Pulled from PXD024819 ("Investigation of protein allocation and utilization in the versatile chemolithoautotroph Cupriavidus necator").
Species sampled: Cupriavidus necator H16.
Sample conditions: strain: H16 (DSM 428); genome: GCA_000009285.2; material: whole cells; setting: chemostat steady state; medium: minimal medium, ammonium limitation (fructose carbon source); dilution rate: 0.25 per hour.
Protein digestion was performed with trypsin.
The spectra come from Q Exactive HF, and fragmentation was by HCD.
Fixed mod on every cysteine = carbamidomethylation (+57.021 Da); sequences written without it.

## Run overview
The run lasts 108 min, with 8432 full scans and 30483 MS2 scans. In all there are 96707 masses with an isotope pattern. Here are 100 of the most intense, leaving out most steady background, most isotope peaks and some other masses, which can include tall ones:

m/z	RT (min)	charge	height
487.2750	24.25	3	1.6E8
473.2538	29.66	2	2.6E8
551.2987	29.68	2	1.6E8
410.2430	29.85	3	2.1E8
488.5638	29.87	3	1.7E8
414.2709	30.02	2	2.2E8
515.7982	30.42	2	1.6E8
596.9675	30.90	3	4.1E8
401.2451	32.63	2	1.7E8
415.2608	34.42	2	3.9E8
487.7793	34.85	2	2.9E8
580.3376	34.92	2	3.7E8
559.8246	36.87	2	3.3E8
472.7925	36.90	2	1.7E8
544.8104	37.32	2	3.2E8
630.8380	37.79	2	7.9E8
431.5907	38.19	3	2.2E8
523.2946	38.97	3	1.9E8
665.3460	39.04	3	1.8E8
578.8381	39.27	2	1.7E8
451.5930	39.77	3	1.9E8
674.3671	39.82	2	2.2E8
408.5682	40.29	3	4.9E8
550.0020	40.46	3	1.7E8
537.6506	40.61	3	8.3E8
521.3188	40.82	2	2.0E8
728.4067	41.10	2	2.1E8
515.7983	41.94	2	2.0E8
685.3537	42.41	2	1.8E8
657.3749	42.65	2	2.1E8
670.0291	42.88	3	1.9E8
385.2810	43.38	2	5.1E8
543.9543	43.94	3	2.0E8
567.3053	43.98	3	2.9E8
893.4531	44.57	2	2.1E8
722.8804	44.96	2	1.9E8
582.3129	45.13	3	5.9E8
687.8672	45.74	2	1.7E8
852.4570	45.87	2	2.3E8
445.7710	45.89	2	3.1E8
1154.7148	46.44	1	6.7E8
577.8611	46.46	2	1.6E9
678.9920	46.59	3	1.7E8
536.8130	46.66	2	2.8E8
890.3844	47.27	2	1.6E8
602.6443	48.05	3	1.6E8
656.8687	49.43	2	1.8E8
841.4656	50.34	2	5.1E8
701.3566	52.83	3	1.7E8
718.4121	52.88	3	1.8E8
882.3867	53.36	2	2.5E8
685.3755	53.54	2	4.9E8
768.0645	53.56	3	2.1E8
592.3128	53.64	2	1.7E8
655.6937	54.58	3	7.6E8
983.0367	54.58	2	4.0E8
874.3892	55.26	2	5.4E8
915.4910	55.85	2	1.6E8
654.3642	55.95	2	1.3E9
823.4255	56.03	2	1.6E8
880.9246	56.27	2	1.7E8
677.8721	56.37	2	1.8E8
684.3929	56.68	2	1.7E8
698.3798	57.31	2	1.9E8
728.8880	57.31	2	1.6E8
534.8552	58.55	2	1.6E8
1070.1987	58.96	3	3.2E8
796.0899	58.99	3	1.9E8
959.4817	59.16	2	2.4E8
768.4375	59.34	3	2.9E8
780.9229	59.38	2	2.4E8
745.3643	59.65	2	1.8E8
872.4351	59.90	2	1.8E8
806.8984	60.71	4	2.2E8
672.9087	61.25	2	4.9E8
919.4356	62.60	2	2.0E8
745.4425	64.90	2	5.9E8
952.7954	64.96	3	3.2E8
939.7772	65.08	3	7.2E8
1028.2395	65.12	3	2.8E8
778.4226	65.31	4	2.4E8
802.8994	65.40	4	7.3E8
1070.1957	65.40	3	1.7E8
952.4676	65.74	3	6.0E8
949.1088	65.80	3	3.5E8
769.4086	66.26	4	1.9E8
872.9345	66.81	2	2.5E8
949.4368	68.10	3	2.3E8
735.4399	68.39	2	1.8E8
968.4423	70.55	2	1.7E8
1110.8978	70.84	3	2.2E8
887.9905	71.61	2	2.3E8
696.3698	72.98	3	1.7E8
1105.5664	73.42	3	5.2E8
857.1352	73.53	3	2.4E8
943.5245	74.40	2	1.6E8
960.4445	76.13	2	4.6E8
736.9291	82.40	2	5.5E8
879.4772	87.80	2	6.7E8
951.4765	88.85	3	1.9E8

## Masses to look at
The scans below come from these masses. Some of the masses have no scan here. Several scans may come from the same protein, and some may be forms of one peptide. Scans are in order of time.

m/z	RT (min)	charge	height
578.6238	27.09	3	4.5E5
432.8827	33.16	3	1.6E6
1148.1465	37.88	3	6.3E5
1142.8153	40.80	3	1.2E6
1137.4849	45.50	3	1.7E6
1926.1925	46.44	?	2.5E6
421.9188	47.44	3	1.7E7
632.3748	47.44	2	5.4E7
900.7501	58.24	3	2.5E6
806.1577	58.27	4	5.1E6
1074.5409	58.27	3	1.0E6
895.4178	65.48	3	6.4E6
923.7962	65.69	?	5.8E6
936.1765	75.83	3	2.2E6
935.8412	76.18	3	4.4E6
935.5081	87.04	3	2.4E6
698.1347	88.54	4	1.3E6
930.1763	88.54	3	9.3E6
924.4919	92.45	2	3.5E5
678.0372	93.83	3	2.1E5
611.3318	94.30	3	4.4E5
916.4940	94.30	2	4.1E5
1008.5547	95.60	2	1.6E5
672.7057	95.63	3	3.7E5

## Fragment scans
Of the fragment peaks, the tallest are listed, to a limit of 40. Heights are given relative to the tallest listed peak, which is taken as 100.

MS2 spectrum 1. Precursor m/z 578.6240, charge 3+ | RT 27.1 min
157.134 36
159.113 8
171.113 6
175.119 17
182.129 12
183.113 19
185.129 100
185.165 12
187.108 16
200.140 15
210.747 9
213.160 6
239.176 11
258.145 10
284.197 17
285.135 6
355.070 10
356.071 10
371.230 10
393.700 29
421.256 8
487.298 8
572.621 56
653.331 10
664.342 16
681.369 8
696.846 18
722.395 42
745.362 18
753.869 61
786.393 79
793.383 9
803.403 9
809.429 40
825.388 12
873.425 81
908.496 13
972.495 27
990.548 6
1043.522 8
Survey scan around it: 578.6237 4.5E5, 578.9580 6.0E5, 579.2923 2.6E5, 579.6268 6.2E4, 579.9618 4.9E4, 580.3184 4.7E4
Peaks accounted for: 175.12 [y1 +R], 421.26 [y3 +FV], 664.34 [y5 +NE], 793.38 [y6 +E], 653.33 [y11++], 696.85 [y12++ +S], 753.87 [y13++ +N], 803.40 [y14++ +V], 745.36 [y13-NH3++], 825.39 [b8-NH3], 200.14 [a2], 572.62 [p-H2O+++]
Proposed sequence: QVNSGRAEVENEFVR - 0.99
From: Hydrogenase maturation factor HypD (hypD, P31903)

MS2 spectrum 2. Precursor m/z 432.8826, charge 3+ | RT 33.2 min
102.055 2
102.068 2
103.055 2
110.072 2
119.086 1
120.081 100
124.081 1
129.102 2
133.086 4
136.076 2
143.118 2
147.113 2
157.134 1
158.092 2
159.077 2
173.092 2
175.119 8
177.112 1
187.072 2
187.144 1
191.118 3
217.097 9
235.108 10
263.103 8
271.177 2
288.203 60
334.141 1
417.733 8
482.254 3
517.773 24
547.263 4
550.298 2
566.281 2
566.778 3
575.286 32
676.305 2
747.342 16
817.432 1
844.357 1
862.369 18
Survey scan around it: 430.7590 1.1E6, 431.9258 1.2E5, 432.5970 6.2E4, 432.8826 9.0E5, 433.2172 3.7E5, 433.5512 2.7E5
Peaks accounted for: 175.12 [y1 +R], 288.20 [y2 +L], 550.30 [y4 +FD], 417.73 [y6++ +QR], 482.25 [y7++ +E], 517.77 [y8++ +A], 575.29 [y9++ +D], 263.10 [b2 +FD], 334.14 [b3 +A], 747.34 [b6 +EQR], 158.09 [y1-NH3], 271.18 [y2-NH3], 817.43 [y6-NH3], 566.28 [y9-H2O++], 566.78 [y9-NH3++], 235.11 [a2], 159.08 [internal DA-CO], 187.07 [internal DA], 547.26 [internal QRFD], 102.06 [immonium E], 120.08 [immonium F]
Proposed sequence: FDAEQRFDLR - 0.99
From: Hydrogenase maturation factor HypD (hypD, P31903)

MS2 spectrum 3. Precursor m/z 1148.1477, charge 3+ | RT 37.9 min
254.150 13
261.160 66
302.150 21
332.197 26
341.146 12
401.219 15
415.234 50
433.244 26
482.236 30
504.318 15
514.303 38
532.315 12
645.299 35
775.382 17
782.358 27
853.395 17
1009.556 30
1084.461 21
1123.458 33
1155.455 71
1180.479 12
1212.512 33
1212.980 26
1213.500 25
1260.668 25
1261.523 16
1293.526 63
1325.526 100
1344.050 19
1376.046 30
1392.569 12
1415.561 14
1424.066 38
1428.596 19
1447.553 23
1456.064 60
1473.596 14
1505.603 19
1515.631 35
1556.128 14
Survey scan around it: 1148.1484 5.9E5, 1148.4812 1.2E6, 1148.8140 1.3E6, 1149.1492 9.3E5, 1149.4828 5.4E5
Peaks accounted for: 482.24 [y4], 645.30 [y5 +Y], 782.36 [y6 +H], 853.40 [y7 +A], 1084.46 [y9 +CA], 1212.51 [y11 +GA], 1428.60 [y13 +SE], 1515.63 [y14 +S], 1155.46 [y21++], 1325.53 [y24++ +PEN], 1376.05 [y25++ +T], 1456.06 [y26++ +C], 1505.60 [y27++ +V], 1556.13 [y28++ +T], 261.16 [b2 +LF], 332.20 [b3 +A], 433.24 [b4 +T], 532.32 [b5 +V], 1123.46 [y21-CH4SO++], 1293.53 [y24-CH4SO++], 1344.05 [y25-CH4SO++], 1424.07 [y26-CH4SO++], 1447.55 [y26-NH3++], 1473.60 [y27-CH4SO++], 415.23 [b4-H2O], 514.30 [b5-H2O], 775.38 [b7-H2O], 504.32 [a5], 341.15 [internal PEN]
Proposed sequence: LFATVCTPENPM[Oxidation]GSCM[Oxidation]VSSEGACAAHYSYGR - 0.99
From: Hydrogenase maturation factor HypD (hypD, P31903)

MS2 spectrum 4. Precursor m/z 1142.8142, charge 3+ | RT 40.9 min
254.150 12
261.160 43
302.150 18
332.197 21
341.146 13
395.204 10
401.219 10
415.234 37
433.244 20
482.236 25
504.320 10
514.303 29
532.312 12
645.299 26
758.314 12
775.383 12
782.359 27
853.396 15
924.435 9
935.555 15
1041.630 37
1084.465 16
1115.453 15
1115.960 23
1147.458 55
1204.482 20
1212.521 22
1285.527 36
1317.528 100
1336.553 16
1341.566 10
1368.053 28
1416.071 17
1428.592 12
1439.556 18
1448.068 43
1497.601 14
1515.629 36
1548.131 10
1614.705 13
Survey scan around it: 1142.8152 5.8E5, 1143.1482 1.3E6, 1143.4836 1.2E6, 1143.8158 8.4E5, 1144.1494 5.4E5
Compared with scan 3, the neutral mass is about 16.00 Da lighter. Shared peaks include scan 3's y4, y5, y6, y7, y9, y11, y13 and y14. Moved by the same mass, divided by the ion's charge: scan 3's y21++ to 1147.46, y24++ to 1317.53, y25++ to 1368.05, y26++ to 1448.07, y27++ to 1497.60.
Peaks accounted for: 395.20 [y3 +YGR], 482.24 [y4 +S], 645.30 [y5 +Y], 782.36 [y6 +H], 853.40 [y7 +A], 924.44 [y8 +A], 1084.47 [y9 +C], 1212.52 [y11 +GA], 1341.57 [y12 +E], 1428.59 [y13 +S], 1515.63 [y14 +S], 758.31 [y14++], 1614.71 [y15 +V], 1147.46 [y21++], 1204.48 [y22++ +N], 1317.53 [y24++ +PE], 1368.05 [y25++ +T], 1448.07 [y26++ +C], 1497.60 [y27++ +V], 1548.13 [y28++ +T], 261.16 [b2 +LF], 332.20 [b3 +A], 433.24 [b4 +T], 532.31 [b5 +V], 1115.45 [y21-CH4SO++], 1285.53 [y24-CH4SO++], 1416.07 [y26-CH4SO++], 1439.56 [y26-NH3++], 415.23 [b4-H2O], 514.30 [b5-H2O], 775.38 [b7-H2O], 504.32 [a5], 341.15 [internal PEN], 1115.96 [y21-CH4SO++ isotope]
Proposed sequence: LFATVCTPENPM[Oxidation]GSCMVSSEGACAAHYSYGR - 0.65; else LFATVCTPENPMGSCM[Oxidation]VSSEGACAAHYSYGR - 0.30
From: Hydrogenase maturation factor HypD (hypD, P31903)

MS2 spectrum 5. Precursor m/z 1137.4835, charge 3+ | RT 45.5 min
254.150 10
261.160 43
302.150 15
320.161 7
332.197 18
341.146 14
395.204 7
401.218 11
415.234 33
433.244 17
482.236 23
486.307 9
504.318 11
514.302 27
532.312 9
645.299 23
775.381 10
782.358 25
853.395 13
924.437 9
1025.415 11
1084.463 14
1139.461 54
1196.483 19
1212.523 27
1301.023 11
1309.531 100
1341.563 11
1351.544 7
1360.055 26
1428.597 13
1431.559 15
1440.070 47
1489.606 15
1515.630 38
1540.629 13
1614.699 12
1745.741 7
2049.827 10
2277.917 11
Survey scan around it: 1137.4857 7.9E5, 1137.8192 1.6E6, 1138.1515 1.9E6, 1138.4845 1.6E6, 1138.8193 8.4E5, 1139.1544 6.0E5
Relative to scan 3, this peptide measures about 31.99 Da lighter. Shared peaks include that scan's y4, y5, y6, y7, y9, y11, y13 and y14. Shifted by that mass, divided by the ion's charge: scan 3's y21++ to 1139.46, y24++ to 1309.53, y25++ to 1360.06, y26++ to 1440.07, y27++ to 1489.61.
Peaks accounted for: 395.20 [y3 +YGR], 482.24 [y4 +S], 645.30 [y5 +Y], 782.36 [y6 +H], 853.40 [y7 +A], 924.44 [y8 +A], 1084.46 [y9 +C], 1212.52 [y11 +GA], 1341.56 [y12 +E], 1428.60 [y13 +S], 1515.63 [y14 +S], 1614.70 [y15 +V], 1745.74 [y16 +M], 2049.83 [y19 +GSC], 1025.42 [y19++], 2277.92 [y21 +PM], 1139.46 [y21++], 1196.48 [y22++ +N], 1309.53 [y24++ +PE], 1360.06 [y25++ +T], 1440.07 [y26++ +C], 1489.61 [y27++ +V], 261.16 [b2 +LF], 332.20 [b3 +A], 433.24 [b4 +T], 532.31 [b5 +V], 1301.02 [y24-NH3++], 1351.54 [y25-NH3++], 1431.56 [y26-NH3++], 415.23 [b4-H2O], 514.30 [b5-H2O], 775.38 [b7-H2O], 504.32 [a5], 302.15 [internal FAT-H2O], 320.16 [internal FAT], 341.15 [internal PEN]
Proposed sequence: LFATVCTPENPMGSCMVSSEGACAAHYSYGR - 0.99
From: Hydrogenase maturation factor HypD (hypD, P31903)

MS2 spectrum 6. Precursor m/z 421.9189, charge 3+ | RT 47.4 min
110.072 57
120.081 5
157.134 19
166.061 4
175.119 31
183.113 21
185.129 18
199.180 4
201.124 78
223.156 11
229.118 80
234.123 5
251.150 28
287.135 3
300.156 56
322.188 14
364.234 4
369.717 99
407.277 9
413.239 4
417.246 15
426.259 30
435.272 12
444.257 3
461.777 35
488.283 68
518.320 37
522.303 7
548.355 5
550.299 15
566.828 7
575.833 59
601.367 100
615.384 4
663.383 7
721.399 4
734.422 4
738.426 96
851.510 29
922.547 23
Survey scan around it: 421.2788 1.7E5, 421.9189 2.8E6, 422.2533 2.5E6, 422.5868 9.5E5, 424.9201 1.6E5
Peaks accounted for: 175.12 [y1 +R], 417.25 [y3 +LE], 488.28 [y4 +A], 601.37 [y5 +L], 738.43 [y6 +H], 369.72 [y6++], 851.51 [y7 +L], 426.26 [y7++], 922.55 [y8 +A], 461.78 [y8++], 518.32 [y9++ +L], 575.83 [y10++ +D], 229.12 [b2 +ID], 413.24 [b4 +LA], 663.38 [b6 +LH], 287.14 [y2-NH3], 721.40 [y6-NH3], 566.83 [y10-H2O++], 201.12 [a2], 157.13 [internal LA-CO], 185.13 [internal LA], 223.16 [internal LH-CO], 251.15 [internal LH], 300.16 [internal DLA], 322.19 [internal ALH], 364.23 [internal LHL], 435.27 [internal LALH], 110.07 [immonium H]
Proposed sequence: IDLALHLALER - 0.99
From: Hydrogenase maturation factor HypD (hypD, P31903)

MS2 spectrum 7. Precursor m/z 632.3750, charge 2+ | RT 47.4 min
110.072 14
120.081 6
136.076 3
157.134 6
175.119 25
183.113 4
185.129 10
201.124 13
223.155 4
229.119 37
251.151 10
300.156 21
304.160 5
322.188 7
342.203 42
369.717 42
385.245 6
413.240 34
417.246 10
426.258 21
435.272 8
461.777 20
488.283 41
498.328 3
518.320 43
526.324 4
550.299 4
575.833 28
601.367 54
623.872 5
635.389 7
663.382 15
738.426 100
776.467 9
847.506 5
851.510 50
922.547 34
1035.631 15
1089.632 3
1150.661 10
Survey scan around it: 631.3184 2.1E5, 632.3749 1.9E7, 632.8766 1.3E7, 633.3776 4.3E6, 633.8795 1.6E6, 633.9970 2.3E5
The same neutral mass as scan 6, at another charge and at about the same time. Recurring here: that scan's y6, y6++, y7, y7++, y8, y8++, y9++ and y10++.
Peaks accounted for: 175.12 [y1 +R], 304.16 [y2 +E], 417.25 [y3 +L], 488.28 [y4 +A], 601.37 [y5 +L], 738.43 [y6 +H], 369.72 [y6++], 851.51 [y7 +L], 426.26 [y7++], 922.55 [y8 +A], 461.78 [y8++], 1035.63 [y9 +L], 518.32 [y9++], 1150.66 [y10 +D], 575.83 [y10++], 229.12 [b2 +ID], 342.20 [b3 +L], 413.24 [b4 +A], 526.32 [b5 +L], 663.38 [b6 +H], 776.47 [b7 +L], 847.51 [b8 +A], 1089.63 [b10 +LE], 201.12 [a2], 385.25 [a4], 498.33 [a5], 635.39 [a6], 157.13 [internal LA-CO], 185.13 [internal LA], 223.16 [internal LH-CO], 251.15 [internal LH], 300.16 [internal DLA], 322.19 [internal ALH], 435.27 [internal LALH], 110.07 [immonium H]
Proposed sequence: IDLALHLALER - 0.99
From: Hydrogenase maturation factor HypD (hypD, P31903)

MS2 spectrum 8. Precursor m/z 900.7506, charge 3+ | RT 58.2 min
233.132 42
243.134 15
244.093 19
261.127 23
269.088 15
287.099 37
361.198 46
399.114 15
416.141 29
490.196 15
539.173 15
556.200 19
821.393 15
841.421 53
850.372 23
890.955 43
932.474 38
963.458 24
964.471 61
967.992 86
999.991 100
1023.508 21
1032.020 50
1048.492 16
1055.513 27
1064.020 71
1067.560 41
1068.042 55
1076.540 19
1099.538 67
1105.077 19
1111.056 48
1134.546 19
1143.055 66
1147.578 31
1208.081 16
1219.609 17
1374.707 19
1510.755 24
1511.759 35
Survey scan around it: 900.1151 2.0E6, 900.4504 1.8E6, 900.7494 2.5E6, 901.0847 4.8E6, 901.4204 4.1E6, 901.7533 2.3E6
Peaks accounted for: 361.20 [y2 +WR], 821.39 [y6], 841.42 [y13++], 890.96 [y14++ +V], 964.47 [y15++ +M[Oxidation]], 999.99 [y16++ +A], 1064.02 [y17++ +Q], 1099.54 [y18++ +A], 1143.06 [y19++ +S], 287.10 [b3 +DGN], 416.14 [b4 +E], 932.47 [y15-CH4SO++], 967.99 [y16-CH4SO++], 1032.02 [y17-CH4SO++], 1055.51 [y17-NH3++], 1111.06 [y19-CH4SO++], 1134.55 [y19-NH3++], 269.09 [b3-H2O], 399.11 [b4-NH3], 556.20 [b6-H2O], 243.13 [internal EL], 244.09 [internal NE]
Proposed sequence: DGNESAQAM[Oxidation]VSEVFELRPSFEWR - 0.99
From: Hydrogenase maturation factor HypD (hypD, P31903)

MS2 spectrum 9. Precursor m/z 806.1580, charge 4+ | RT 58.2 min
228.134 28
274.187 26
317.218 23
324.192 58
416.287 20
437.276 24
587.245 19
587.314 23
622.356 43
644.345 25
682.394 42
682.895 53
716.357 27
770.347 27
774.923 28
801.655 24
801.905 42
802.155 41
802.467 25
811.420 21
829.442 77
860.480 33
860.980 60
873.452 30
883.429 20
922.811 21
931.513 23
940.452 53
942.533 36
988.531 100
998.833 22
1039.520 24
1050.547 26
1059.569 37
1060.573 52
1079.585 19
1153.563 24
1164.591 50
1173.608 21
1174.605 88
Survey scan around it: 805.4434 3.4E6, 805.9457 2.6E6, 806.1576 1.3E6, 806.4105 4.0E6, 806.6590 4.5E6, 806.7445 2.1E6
Peaks accounted for: 274.19 [y2 +VR], 587.31 [y5 +SPE], 716.36 [y6 +E], 829.44 [y7 +L], 942.53 [y8 +I], 1079.59 [y9 +H], 774.92 [y14++], 811.42 [y21+++], 873.45 [y23+++ +SV], 998.83 [y26+++ +DNF], 228.13 [b2 +QV], 587.25 [b5-NH3], 801.66 [p-H2O++++], 801.91 [p-NH3++++], 802.16 [p-NH3++++ isotope]
Proposed sequence: QVDNFSVLCCHVLTPSAITHILESPEVR - 0.90
From: Hydrogenase maturation factor HypD (hypD, P31903)

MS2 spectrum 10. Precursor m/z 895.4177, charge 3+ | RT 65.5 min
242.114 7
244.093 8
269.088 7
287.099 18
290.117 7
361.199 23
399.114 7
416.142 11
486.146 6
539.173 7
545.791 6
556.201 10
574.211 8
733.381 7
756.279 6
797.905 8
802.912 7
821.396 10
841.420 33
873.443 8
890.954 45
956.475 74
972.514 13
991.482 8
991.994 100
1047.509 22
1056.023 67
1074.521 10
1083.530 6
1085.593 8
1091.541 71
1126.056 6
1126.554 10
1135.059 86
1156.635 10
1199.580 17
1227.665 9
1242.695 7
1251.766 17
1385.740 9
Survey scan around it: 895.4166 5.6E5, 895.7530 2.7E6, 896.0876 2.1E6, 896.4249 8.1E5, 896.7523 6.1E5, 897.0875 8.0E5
Compared with scan 8, the neutral mass is about 16.00 Da lighter. The peaks in common include that scan's b3, b4, y2, y6, y13++ and y14++. Moved by the same mass, divided by the ion's charge: scan 8's y15++ to 956.48, y16++ to 991.99, y17++ to 1056.02, y18++ to 1091.54, y19++ to 1135.06.
Peaks accounted for: 361.20 [y2 +WR], 821.40 [y6], 545.79 [y8++ +LR], 733.38 [y11++ +VFE], 797.91 [y12++ +E], 841.42 [y13++ +S], 890.95 [y14++ +V], 956.48 [y15++ +M], 991.99 [y16++ +A], 1056.02 [y17++ +Q], 1091.54 [y18++ +A], 1135.06 [y19++ +S], 1199.58 [y20++ +E], 287.10 [b3 +DGN], 416.14 [b4 +E], 574.21 [b6 +SA], 1047.51 [y17-NH3++], 1126.06 [y19-H2O++], 1126.55 [y19-NH3++], 269.09 [b3-H2O], 399.11 [b4-NH3], 486.15 [b5-NH3], 556.20 [b6-H2O], 756.28 [b8-NH3], 244.09 [internal NE]
Proposed sequence: DGNESAQAMVSEVFELRPSFEWR - 0.99
From: Hydrogenase maturation factor HypD (hypD, P31903)

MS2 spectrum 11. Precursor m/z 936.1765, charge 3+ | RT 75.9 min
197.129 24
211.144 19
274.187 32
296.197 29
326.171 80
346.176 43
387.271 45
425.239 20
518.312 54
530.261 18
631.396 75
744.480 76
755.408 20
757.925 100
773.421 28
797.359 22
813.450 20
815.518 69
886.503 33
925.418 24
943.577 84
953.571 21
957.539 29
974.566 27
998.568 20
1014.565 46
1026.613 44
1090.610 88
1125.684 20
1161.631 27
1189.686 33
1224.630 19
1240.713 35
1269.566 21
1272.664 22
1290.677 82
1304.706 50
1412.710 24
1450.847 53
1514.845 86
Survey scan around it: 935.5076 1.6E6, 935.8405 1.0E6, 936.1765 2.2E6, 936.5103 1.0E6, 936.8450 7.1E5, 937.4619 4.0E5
Peaks accounted for: 274.19 [y2 +VR], 387.27 [y3 +L], 518.31 [y4 +M], 631.40 [y5 +L], 744.48 [y6 +I], 815.52 [y7 +A], 943.58 [y8 +Q], 1090.61 [y9 +M[Oxidation]], 1189.69 [y10 +V], 1304.71 [y11 +D], 1514.85 [y13 +PL], 757.93 [y13++], 773.42 [b7], 886.50 [b8 +I], 957.54 [b9 +A], 1014.57 [b10 +G], 1161.63 [b11 +F], 1290.68 [b12 +E], 1026.61 [y9-CH4SO], 1125.68 [y10-CH4SO], 1240.71 [y11-CH4SO], 1450.85 [y13-CH4SO], 755.41 [b7-H2O], 1272.66 [b12-H2O], 197.13 [internal PV], 211.14 [internal PL], 296.20 [internal PVV], 326.17 [internal PLD], 425.24 [internal PLDV]
Proposed sequence: EYGKPVVIAGFEPLDVM[Oxidation]QAILMLVR with an M+2 precursor - 0.99
From: Hydrogenase maturation factor HypD (hypD, P31903)

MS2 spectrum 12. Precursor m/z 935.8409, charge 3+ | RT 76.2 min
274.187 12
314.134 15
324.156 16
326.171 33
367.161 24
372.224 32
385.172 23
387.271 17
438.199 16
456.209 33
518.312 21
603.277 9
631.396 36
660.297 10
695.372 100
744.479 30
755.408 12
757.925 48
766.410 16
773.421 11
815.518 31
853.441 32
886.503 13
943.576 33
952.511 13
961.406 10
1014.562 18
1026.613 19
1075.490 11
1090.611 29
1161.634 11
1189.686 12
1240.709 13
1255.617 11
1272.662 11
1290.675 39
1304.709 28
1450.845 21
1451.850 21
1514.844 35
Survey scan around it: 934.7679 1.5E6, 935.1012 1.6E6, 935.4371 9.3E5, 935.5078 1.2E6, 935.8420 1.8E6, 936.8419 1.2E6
Peaks accounted for: 274.19 [y2 +VR], 387.27 [y3 +L], 518.31 [y4 +M], 631.40 [y5 +L], 744.48 [y6 +I], 815.52 [y7 +A], 943.58 [y8 +Q], 1090.61 [y9 +M[Oxidation]], 1189.69 [y10 +V], 1304.71 [y11 +D], 1514.84 [y13 +PL], 757.93 [y13++], 773.42 [b7], 886.50 [b8 +I], 1014.56 [b10 +AG], 1161.63 [b11 +F], 1290.68 [b12 +E], 1026.61 [y9-CH4SO], 1240.71 [y11-CH4SO], 1450.85 [y13-CH4SO], 755.41 [b7-H2O], 1272.66 [b12-H2O], 326.17 [internal PLD], 1451.85 [y13-CH4SO isotope]
Proposed sequence: EYGKPVVIAGFEPLDVM[Oxidation]QAILMLVR with an M+1 precursor - 0.99
From: Hydrogenase maturation factor HypD (hypD, P31903)

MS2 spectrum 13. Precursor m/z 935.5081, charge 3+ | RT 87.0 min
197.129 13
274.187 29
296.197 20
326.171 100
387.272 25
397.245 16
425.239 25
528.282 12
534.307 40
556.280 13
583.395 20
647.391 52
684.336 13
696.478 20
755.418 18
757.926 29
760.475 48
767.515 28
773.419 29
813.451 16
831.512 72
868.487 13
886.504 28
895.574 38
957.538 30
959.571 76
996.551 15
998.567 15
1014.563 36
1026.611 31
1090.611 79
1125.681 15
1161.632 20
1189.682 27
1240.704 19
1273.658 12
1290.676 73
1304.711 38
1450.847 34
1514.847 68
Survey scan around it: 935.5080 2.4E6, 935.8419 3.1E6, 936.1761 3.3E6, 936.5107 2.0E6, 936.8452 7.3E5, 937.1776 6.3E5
Peaks accounted for: 274.19 [y2 +VR], 387.27 [y3 +L], 534.31 [y4 +M[Oxidation]], 647.39 [y5 +L], 760.48 [y6 +I], 831.51 [y7 +A], 959.57 [y8 +Q], 1090.61 [y9 +M], 1189.68 [y10 +V], 1304.71 [y11 +D], 1514.85 [y13 +PL], 757.93 [y13++], 773.42 [b7], 886.50 [b8 +I], 957.54 [b9 +A], 1014.56 [b10 +G], 1161.63 [b11 +F], 1290.68 [b12 +E], 583.40 [y5-CH4SO], 696.48 [y6-CH4SO], 767.52 [y7-CH4SO], 895.57 [y8-CH4SO], 1026.61 [y9-CH4SO], 1125.68 [y10-CH4SO], 1240.70 [y11-CH4SO], 1450.85 [y13-CH4SO], 868.49 [b8-H2O], 996.55 [b10-H2O], 1273.66 [b12-NH3], 197.13 [internal PV], 296.20 [internal PVV], 326.17 [internal PLD], 425.24 [internal PLDV], 556.28 [internal PLDVM], 684.34 [internal PLDVMQ]
Proposed sequence: EYGKPVVIAGFEPLDVMQAILM[Oxidation]LVR - 0.99
From: Hydrogenase maturation factor HypD (hypD, P31903)

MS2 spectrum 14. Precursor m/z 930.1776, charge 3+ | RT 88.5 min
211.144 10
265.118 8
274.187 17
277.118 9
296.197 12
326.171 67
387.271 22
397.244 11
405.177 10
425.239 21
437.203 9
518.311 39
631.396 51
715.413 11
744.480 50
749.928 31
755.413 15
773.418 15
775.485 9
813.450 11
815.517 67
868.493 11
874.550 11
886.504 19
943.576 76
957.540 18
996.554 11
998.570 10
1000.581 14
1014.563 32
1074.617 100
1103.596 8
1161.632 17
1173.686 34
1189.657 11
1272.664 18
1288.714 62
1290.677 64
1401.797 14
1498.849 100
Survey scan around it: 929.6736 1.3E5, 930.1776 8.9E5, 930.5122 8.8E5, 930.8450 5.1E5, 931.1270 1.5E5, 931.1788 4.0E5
Relative to scan 13, the neutral mass is about 15.99 Da lighter. The peaks in common include scan 13's b7, b8, b9, b10, b11, b12, y2 and y3. Moved by the same mass: that scan's y4 to 518.31, y5 to 631.40, y6 to 744.48, y7 to 815.52, y8 to 943.58.
Peaks accounted for: 274.19 [y2 +VR], 387.27 [y3 +L], 518.31 [y4 +M], 631.40 [y5 +L], 744.48 [y6 +I], 815.52 [y7 +A], 943.58 [y8 +Q], 1074.62 [y9 +M], 1173.69 [y10 +V], 1288.71 [y11 +D], 1401.80 [y12 +L], 1498.85 [y13 +P], 749.93 [y13++], 773.42 [b7], 886.50 [b8 +I], 957.54 [b9 +A], 1014.56 [b10 +G], 1161.63 [b11 +F], 1290.68 [b12 +E], 755.41 [b7-H2O], 868.49 [b8-H2O], 996.55 [b10-H2O], 1272.66 [b12-H2O], 265.12 [a2], 211.14 [internal PL], 277.12 [internal FE], 296.20 [internal PVV], 326.17 [internal PLD], 405.18 [internal AGFE], 425.24 [internal PLDV]
Proposed sequence: EYGKPVVIAGFEPLDVMQAILMLVR - 0.99
From: Hydrogenase maturation factor HypD (hypD, P31903)

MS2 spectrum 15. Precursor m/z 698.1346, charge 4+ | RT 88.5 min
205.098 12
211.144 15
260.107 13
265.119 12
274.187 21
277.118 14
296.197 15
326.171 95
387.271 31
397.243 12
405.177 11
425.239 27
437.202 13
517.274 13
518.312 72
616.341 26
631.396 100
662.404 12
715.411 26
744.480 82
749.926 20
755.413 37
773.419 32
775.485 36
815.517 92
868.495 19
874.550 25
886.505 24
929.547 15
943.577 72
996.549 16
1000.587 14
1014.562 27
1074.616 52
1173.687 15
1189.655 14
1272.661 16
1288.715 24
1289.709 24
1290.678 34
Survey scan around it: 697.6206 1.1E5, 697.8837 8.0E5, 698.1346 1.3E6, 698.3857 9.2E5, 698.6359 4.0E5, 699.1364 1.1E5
Peaks accounted for: 274.19 [y2 +VR], 387.27 [y3 +L], 518.31 [y4 +M], 631.40 [y5 +L], 744.48 [y6 +I], 815.52 [y7 +A], 943.58 [y8 +Q], 1074.62 [y9 +M], 1173.69 [y10 +V], 1288.72 [y11 +D], 749.93 [y13++ +PL], 773.42 [b7], 886.51 [b8 +I], 1014.56 [b10 +AG], 1290.68 [b12 +FE], 755.41 [b7-H2O], 868.50 [b8-H2O], 996.55 [b10-H2O], 1272.66 [b12-H2O], 265.12 [a2], 205.10 [internal GF], 211.14 [internal PL], 260.11 [internal MQ], 277.12 [internal FE], 296.20 [internal PVV], 326.17 [internal PLD], 405.18 [internal AGFE], 425.24 [internal PLDV], 1289.71 [y11 isotope]
Proposed sequence: EYGKPVVIAGFEPLDVMQAILMLVR with an M+1 precursor - 0.99
From: Hydrogenase maturation factor HypD (hypD, P31903)

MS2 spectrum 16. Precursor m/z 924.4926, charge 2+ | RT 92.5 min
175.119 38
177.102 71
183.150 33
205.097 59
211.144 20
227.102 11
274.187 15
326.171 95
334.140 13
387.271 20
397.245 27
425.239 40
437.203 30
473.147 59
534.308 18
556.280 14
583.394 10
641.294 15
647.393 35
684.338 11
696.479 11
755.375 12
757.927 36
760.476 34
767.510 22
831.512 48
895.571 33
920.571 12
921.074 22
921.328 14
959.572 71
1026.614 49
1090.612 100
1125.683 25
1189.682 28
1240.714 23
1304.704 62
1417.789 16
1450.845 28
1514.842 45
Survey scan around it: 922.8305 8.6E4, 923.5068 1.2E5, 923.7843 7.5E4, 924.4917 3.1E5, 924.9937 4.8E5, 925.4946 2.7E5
Relative to scan 13, this peptide measures about 956.53 Da lighter. The peaks in common include scan 13's y6, y7, y8, y9, y10, y11, y13 and y13++. Moved by the same mass: scan 13's b11 to 205.10 (b2 here), b12 to 334.14 (b3 here).
Peaks accounted for: 175.12 [y1 +R], 274.19 [y2 +V], 387.27 [y3 +L], 534.31 [y4 +M[Oxidation]], 647.39 [y5 +L], 760.48 [y6 +I], 831.51 [y7 +A], 959.57 [y8 +Q], 1090.61 [y9 +M], 1189.68 [y10 +V], 1304.70 [y11 +D], 1417.79 [y12 +L], 1514.84 [y13 +P], 757.93 [y13++], 205.10 [b2 +GF], 334.14 [b3 +E], 583.39 [y5-CH4SO], 696.48 [y6-CH4SO], 767.51 [y7-CH4SO], 895.57 [y8-CH4SO], 1026.61 [y9-CH4SO], 1125.68 [y10-CH4SO], 1240.71 [y11-CH4SO], 1450.85 [y13-CH4SO], 641.29 [b6-H2O], 177.10 [a2], 183.15 [internal PL-CO], 211.14 [internal PL], 227.10 [internal EP], 326.17 [internal PLD], 425.24 [internal PLDV], 556.28 [internal PLDVM], 684.34 [internal PLDVMQ]
Proposed sequence: GFEPLDVMQAILM[Oxidation]LVR - 0.99
From: Hydrogenase maturation factor HypD (hypD, P31903)

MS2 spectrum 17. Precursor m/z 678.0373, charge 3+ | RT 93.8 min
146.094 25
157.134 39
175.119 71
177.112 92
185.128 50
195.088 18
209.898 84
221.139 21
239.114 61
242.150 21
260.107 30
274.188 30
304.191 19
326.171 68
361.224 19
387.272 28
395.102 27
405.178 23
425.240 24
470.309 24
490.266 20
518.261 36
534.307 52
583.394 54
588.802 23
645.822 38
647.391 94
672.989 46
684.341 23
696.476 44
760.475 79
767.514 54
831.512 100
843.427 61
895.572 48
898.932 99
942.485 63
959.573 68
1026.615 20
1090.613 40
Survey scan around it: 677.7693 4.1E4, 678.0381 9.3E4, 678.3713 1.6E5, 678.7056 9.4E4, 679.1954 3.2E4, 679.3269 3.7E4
Relative to scan 16, the neutral mass is about 184.12 Da heavier. The peaks in common include scan 16's y2, y3, y4, y5, y6, y7, y8 and y9. Shifted by that mass: scan 16's b3 to 518.26 (b5 here).
Peaks accounted for: 175.12 [y1 +R], 274.19 [y2 +V], 387.27 [y3 +L], 534.31 [y4 +M[Oxidation]], 647.39 [y5 +L], 760.48 [y6 +I], 831.51 [y7 +A], 959.57 [y8 +Q], 1090.61 [y9 +M], 185.13 [b2 +IA], 242.15 [b3 +G], 518.26 [b5 +FE], 843.43 [b8 +PLD], 942.49 [b9 +V], 470.31 [y4-CH4SO], 583.39 [y5-CH4SO], 696.48 [y6-CH4SO], 767.51 [y7-CH4SO], 895.57 [y8-CH4SO], 1026.62 [y9-CH4SO], 157.13 [a2], 490.27 [a5], 260.11 [internal MQ], 326.17 [internal PLD], 405.18 [internal AGFE], 425.24 [internal PLDV], 684.34 [internal PLDVMQ]
Proposed sequence: IAGFEPLDVMQAILM[Oxidation]LVR - 0.99
From: Hydrogenase maturation factor HypD (hypD, P31903)

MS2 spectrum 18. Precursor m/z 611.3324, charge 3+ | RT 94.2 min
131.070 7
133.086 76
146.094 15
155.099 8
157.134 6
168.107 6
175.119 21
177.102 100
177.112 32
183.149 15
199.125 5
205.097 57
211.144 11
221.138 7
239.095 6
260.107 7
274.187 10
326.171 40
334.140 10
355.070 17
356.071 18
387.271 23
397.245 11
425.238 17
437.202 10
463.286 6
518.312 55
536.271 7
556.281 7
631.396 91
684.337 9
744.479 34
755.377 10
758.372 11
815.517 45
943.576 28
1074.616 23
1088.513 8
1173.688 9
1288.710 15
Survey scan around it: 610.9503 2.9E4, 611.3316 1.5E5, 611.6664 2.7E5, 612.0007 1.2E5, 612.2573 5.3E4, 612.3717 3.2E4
Compared with scan 16, the neutral mass is about 16.00 Da lighter. The peaks in common include scan 16's b2, b3, y1, y2 and y3. Shifted by that mass: scan 16's y4 to 518.31, y5 to 631.40, y6 to 744.48, y7 to 815.52, y8 to 943.58.
Peaks accounted for: 175.12 [y1 +R], 274.19 [y2 +V], 387.27 [y3 +L], 518.31 [y4 +M], 631.40 [y5 +L], 744.48 [y6 +I], 815.52 [y7 +A], 943.58 [y8 +Q], 1074.62 [y9 +M], 1173.69 [y10 +V], 1288.71 [y11 +D], 205.10 [b2 +GF], 334.14 [b3 +E], 758.37 [b7], 1088.51 [b10 +MQA], 177.10 [a2], 183.15 [internal PL-CO], 211.14 [internal PL], 260.11 [internal MQ], 326.17 [internal PLD], 425.24 [internal PLDV], 556.28 [internal PLDVM], 684.34 [internal PLDVMQ]
Proposed sequence: GFEPLDVMQAILMLVR - 0.99
From: Hydrogenase maturation factor HypD (hypD, P31903)

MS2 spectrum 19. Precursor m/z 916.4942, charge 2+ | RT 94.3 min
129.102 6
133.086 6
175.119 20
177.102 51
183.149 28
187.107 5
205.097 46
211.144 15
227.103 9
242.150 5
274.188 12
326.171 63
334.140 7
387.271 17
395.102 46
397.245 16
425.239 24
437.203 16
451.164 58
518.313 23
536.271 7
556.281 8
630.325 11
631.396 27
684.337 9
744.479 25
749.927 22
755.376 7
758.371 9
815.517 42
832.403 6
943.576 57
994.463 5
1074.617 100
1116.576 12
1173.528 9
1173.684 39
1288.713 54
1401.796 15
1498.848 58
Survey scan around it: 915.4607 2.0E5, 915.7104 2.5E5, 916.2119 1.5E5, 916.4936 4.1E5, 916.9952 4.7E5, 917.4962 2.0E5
Same neutral mass as scan 18, in a different charge state and at about the same time. Recurring here: that scan's y4, y5, y6, y7, y8, y9, y10 and y11.
Peaks accounted for: 175.12 [y1 +R], 274.19 [y2 +V], 387.27 [y3 +L], 518.31 [y4 +M], 631.40 [y5 +L], 744.48 [y6 +I], 815.52 [y7 +A], 943.58 [y8 +Q], 1074.62 [y9 +M], 1173.68 [y10 +V], 1288.71 [y11 +D], 1401.80 [y12 +L], 1498.85 [y13 +P], 749.93 [y13++], 205.10 [b2 +GF], 334.14 [b3 +E], 758.37 [b7], 177.10 [a2], 183.15 [internal PL-CO], 211.14 [internal PL], 227.10 [internal EP], 326.17 [internal PLD], 425.24 [internal PLDV], 556.28 [internal PLDVM], 684.34 [internal PLDVMQ]
Proposed sequence: GFEPLDVMQAILMLVR - 0.99
From: Hydrogenase maturation factor HypD (hypD, P31903)

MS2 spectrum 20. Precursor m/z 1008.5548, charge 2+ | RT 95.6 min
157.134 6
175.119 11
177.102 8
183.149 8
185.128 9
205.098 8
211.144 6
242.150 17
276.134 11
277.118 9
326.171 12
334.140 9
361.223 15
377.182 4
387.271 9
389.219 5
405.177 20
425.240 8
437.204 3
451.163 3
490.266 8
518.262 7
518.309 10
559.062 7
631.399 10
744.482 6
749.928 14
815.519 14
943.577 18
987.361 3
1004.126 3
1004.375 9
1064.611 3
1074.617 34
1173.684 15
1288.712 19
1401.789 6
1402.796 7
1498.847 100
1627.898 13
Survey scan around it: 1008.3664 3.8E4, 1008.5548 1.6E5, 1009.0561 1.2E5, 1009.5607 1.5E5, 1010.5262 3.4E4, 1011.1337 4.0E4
Against scan 17, the neutral mass is about 16.00 Da lighter. The peaks in common include scan 17's b2, b3, b5, y1 and y3. Moved by the same mass: scan 17's y4 to 518.31, y5 to 631.40, y6 to 744.48, y7 to 815.52, y8 to 943.58.
Peaks accounted for: 175.12 [y1 +R], 387.27 [y3 +LV], 518.31 [y4 +M], 631.40 [y5 +L], 744.48 [y6 +I], 815.52 [y7 +A], 943.58 [y8 +Q], 1074.62 [y9 +M], 1173.68 [y10 +V], 1288.71 [y11 +D], 1401.79 [y12 +L], 1498.85 [y13 +P], 749.93 [y13++], 1627.90 [y14 +E], 185.13 [b2 +IA], 242.15 [b3 +G], 389.22 [b4 +F], 518.26 [b5 +E], 157.13 [a2], 361.22 [a4], 490.27 [a5], 177.10 [internal GF-CO], 183.15 [internal PL-CO], 205.10 [internal GF], 211.14 [internal PL], 276.13 [internal AGF], 277.12 [internal FE], 326.17 [internal PLD], 334.14 [internal GFE], 405.18 [internal AGFE], 425.24 [internal PLDV], 1402.80 [y12 isotope]
Proposed sequence: IAGFEPLDVMQAILMLVR - 0.99
From: Hydrogenase maturation factor HypD (hypD, P31903)

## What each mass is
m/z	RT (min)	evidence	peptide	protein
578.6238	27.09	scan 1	QVNSGRAEVENEFVR	hypD
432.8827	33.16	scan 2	FDAEQRFDLR	hypD
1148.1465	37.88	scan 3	LFATVCTPENPM[Oxidation]GSCM[Oxidation]VSSEGACAAHYSYGR	hypD
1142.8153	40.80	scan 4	LFATVCTPENPM[Oxidation]GSCMVSSEGACAAHYSYGR (site uncertain)	hypD
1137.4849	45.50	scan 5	LFATVCTPENPMGSCMVSSEGACAAHYSYGR	hypD
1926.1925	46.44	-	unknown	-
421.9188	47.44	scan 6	IDLALHLALER	hypD
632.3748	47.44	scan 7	IDLALHLALER	hypD
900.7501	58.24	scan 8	DGNESAQAM[Oxidation]VSEVFELRPSFEWR	hypD
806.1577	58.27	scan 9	QVDNFSVLCCHVLTPSAITHILESPEVR	hypD
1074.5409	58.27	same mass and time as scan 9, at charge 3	QVDNFSVLCCHVLTPSAITHILESPEVR	hypD
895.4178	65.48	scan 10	DGNESAQAMVSEVFELRPSFEWR	hypD
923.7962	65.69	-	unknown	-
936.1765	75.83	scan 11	EYGKPVVIAGFEPLDVM[Oxidation]QAILMLVR with an M+2 precursor	hypD
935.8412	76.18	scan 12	EYGKPVVIAGFEPLDVM[Oxidation]QAILMLVR with an M+1 precursor	hypD
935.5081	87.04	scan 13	EYGKPVVIAGFEPLDVMQAILM[Oxidation]LVR	hypD
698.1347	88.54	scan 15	EYGKPVVIAGFEPLDVMQAILMLVR with an M+1 precursor	hypD
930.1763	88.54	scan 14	EYGKPVVIAGFEPLDVMQAILMLVR	hypD
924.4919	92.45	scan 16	GFEPLDVMQAILM[Oxidation]LVR	hypD
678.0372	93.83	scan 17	IAGFEPLDVMQAILM[Oxidation]LVR	hypD
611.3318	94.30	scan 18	GFEPLDVMQAILMLVR	hypD
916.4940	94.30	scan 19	GFEPLDVMQAILMLVR	hypD
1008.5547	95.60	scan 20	IAGFEPLDVMQAILMLVR	hypD
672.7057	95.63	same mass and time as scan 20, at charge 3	IAGFEPLDVMQAILMLVR	hypD

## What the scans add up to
- Scans 1, 2, 3, 4, 5, 6, 7, 8, 9, 10, 11, 12, 13, 14, 15, 16, 17, 18, 19 and 20: 9 peptides of Hydrogenase maturation factor HypD (hypD, P31903). These scans cover residues 74-84, 161-188, 219-258, 263-285, 304-313 and 340-370 of its 379 residues.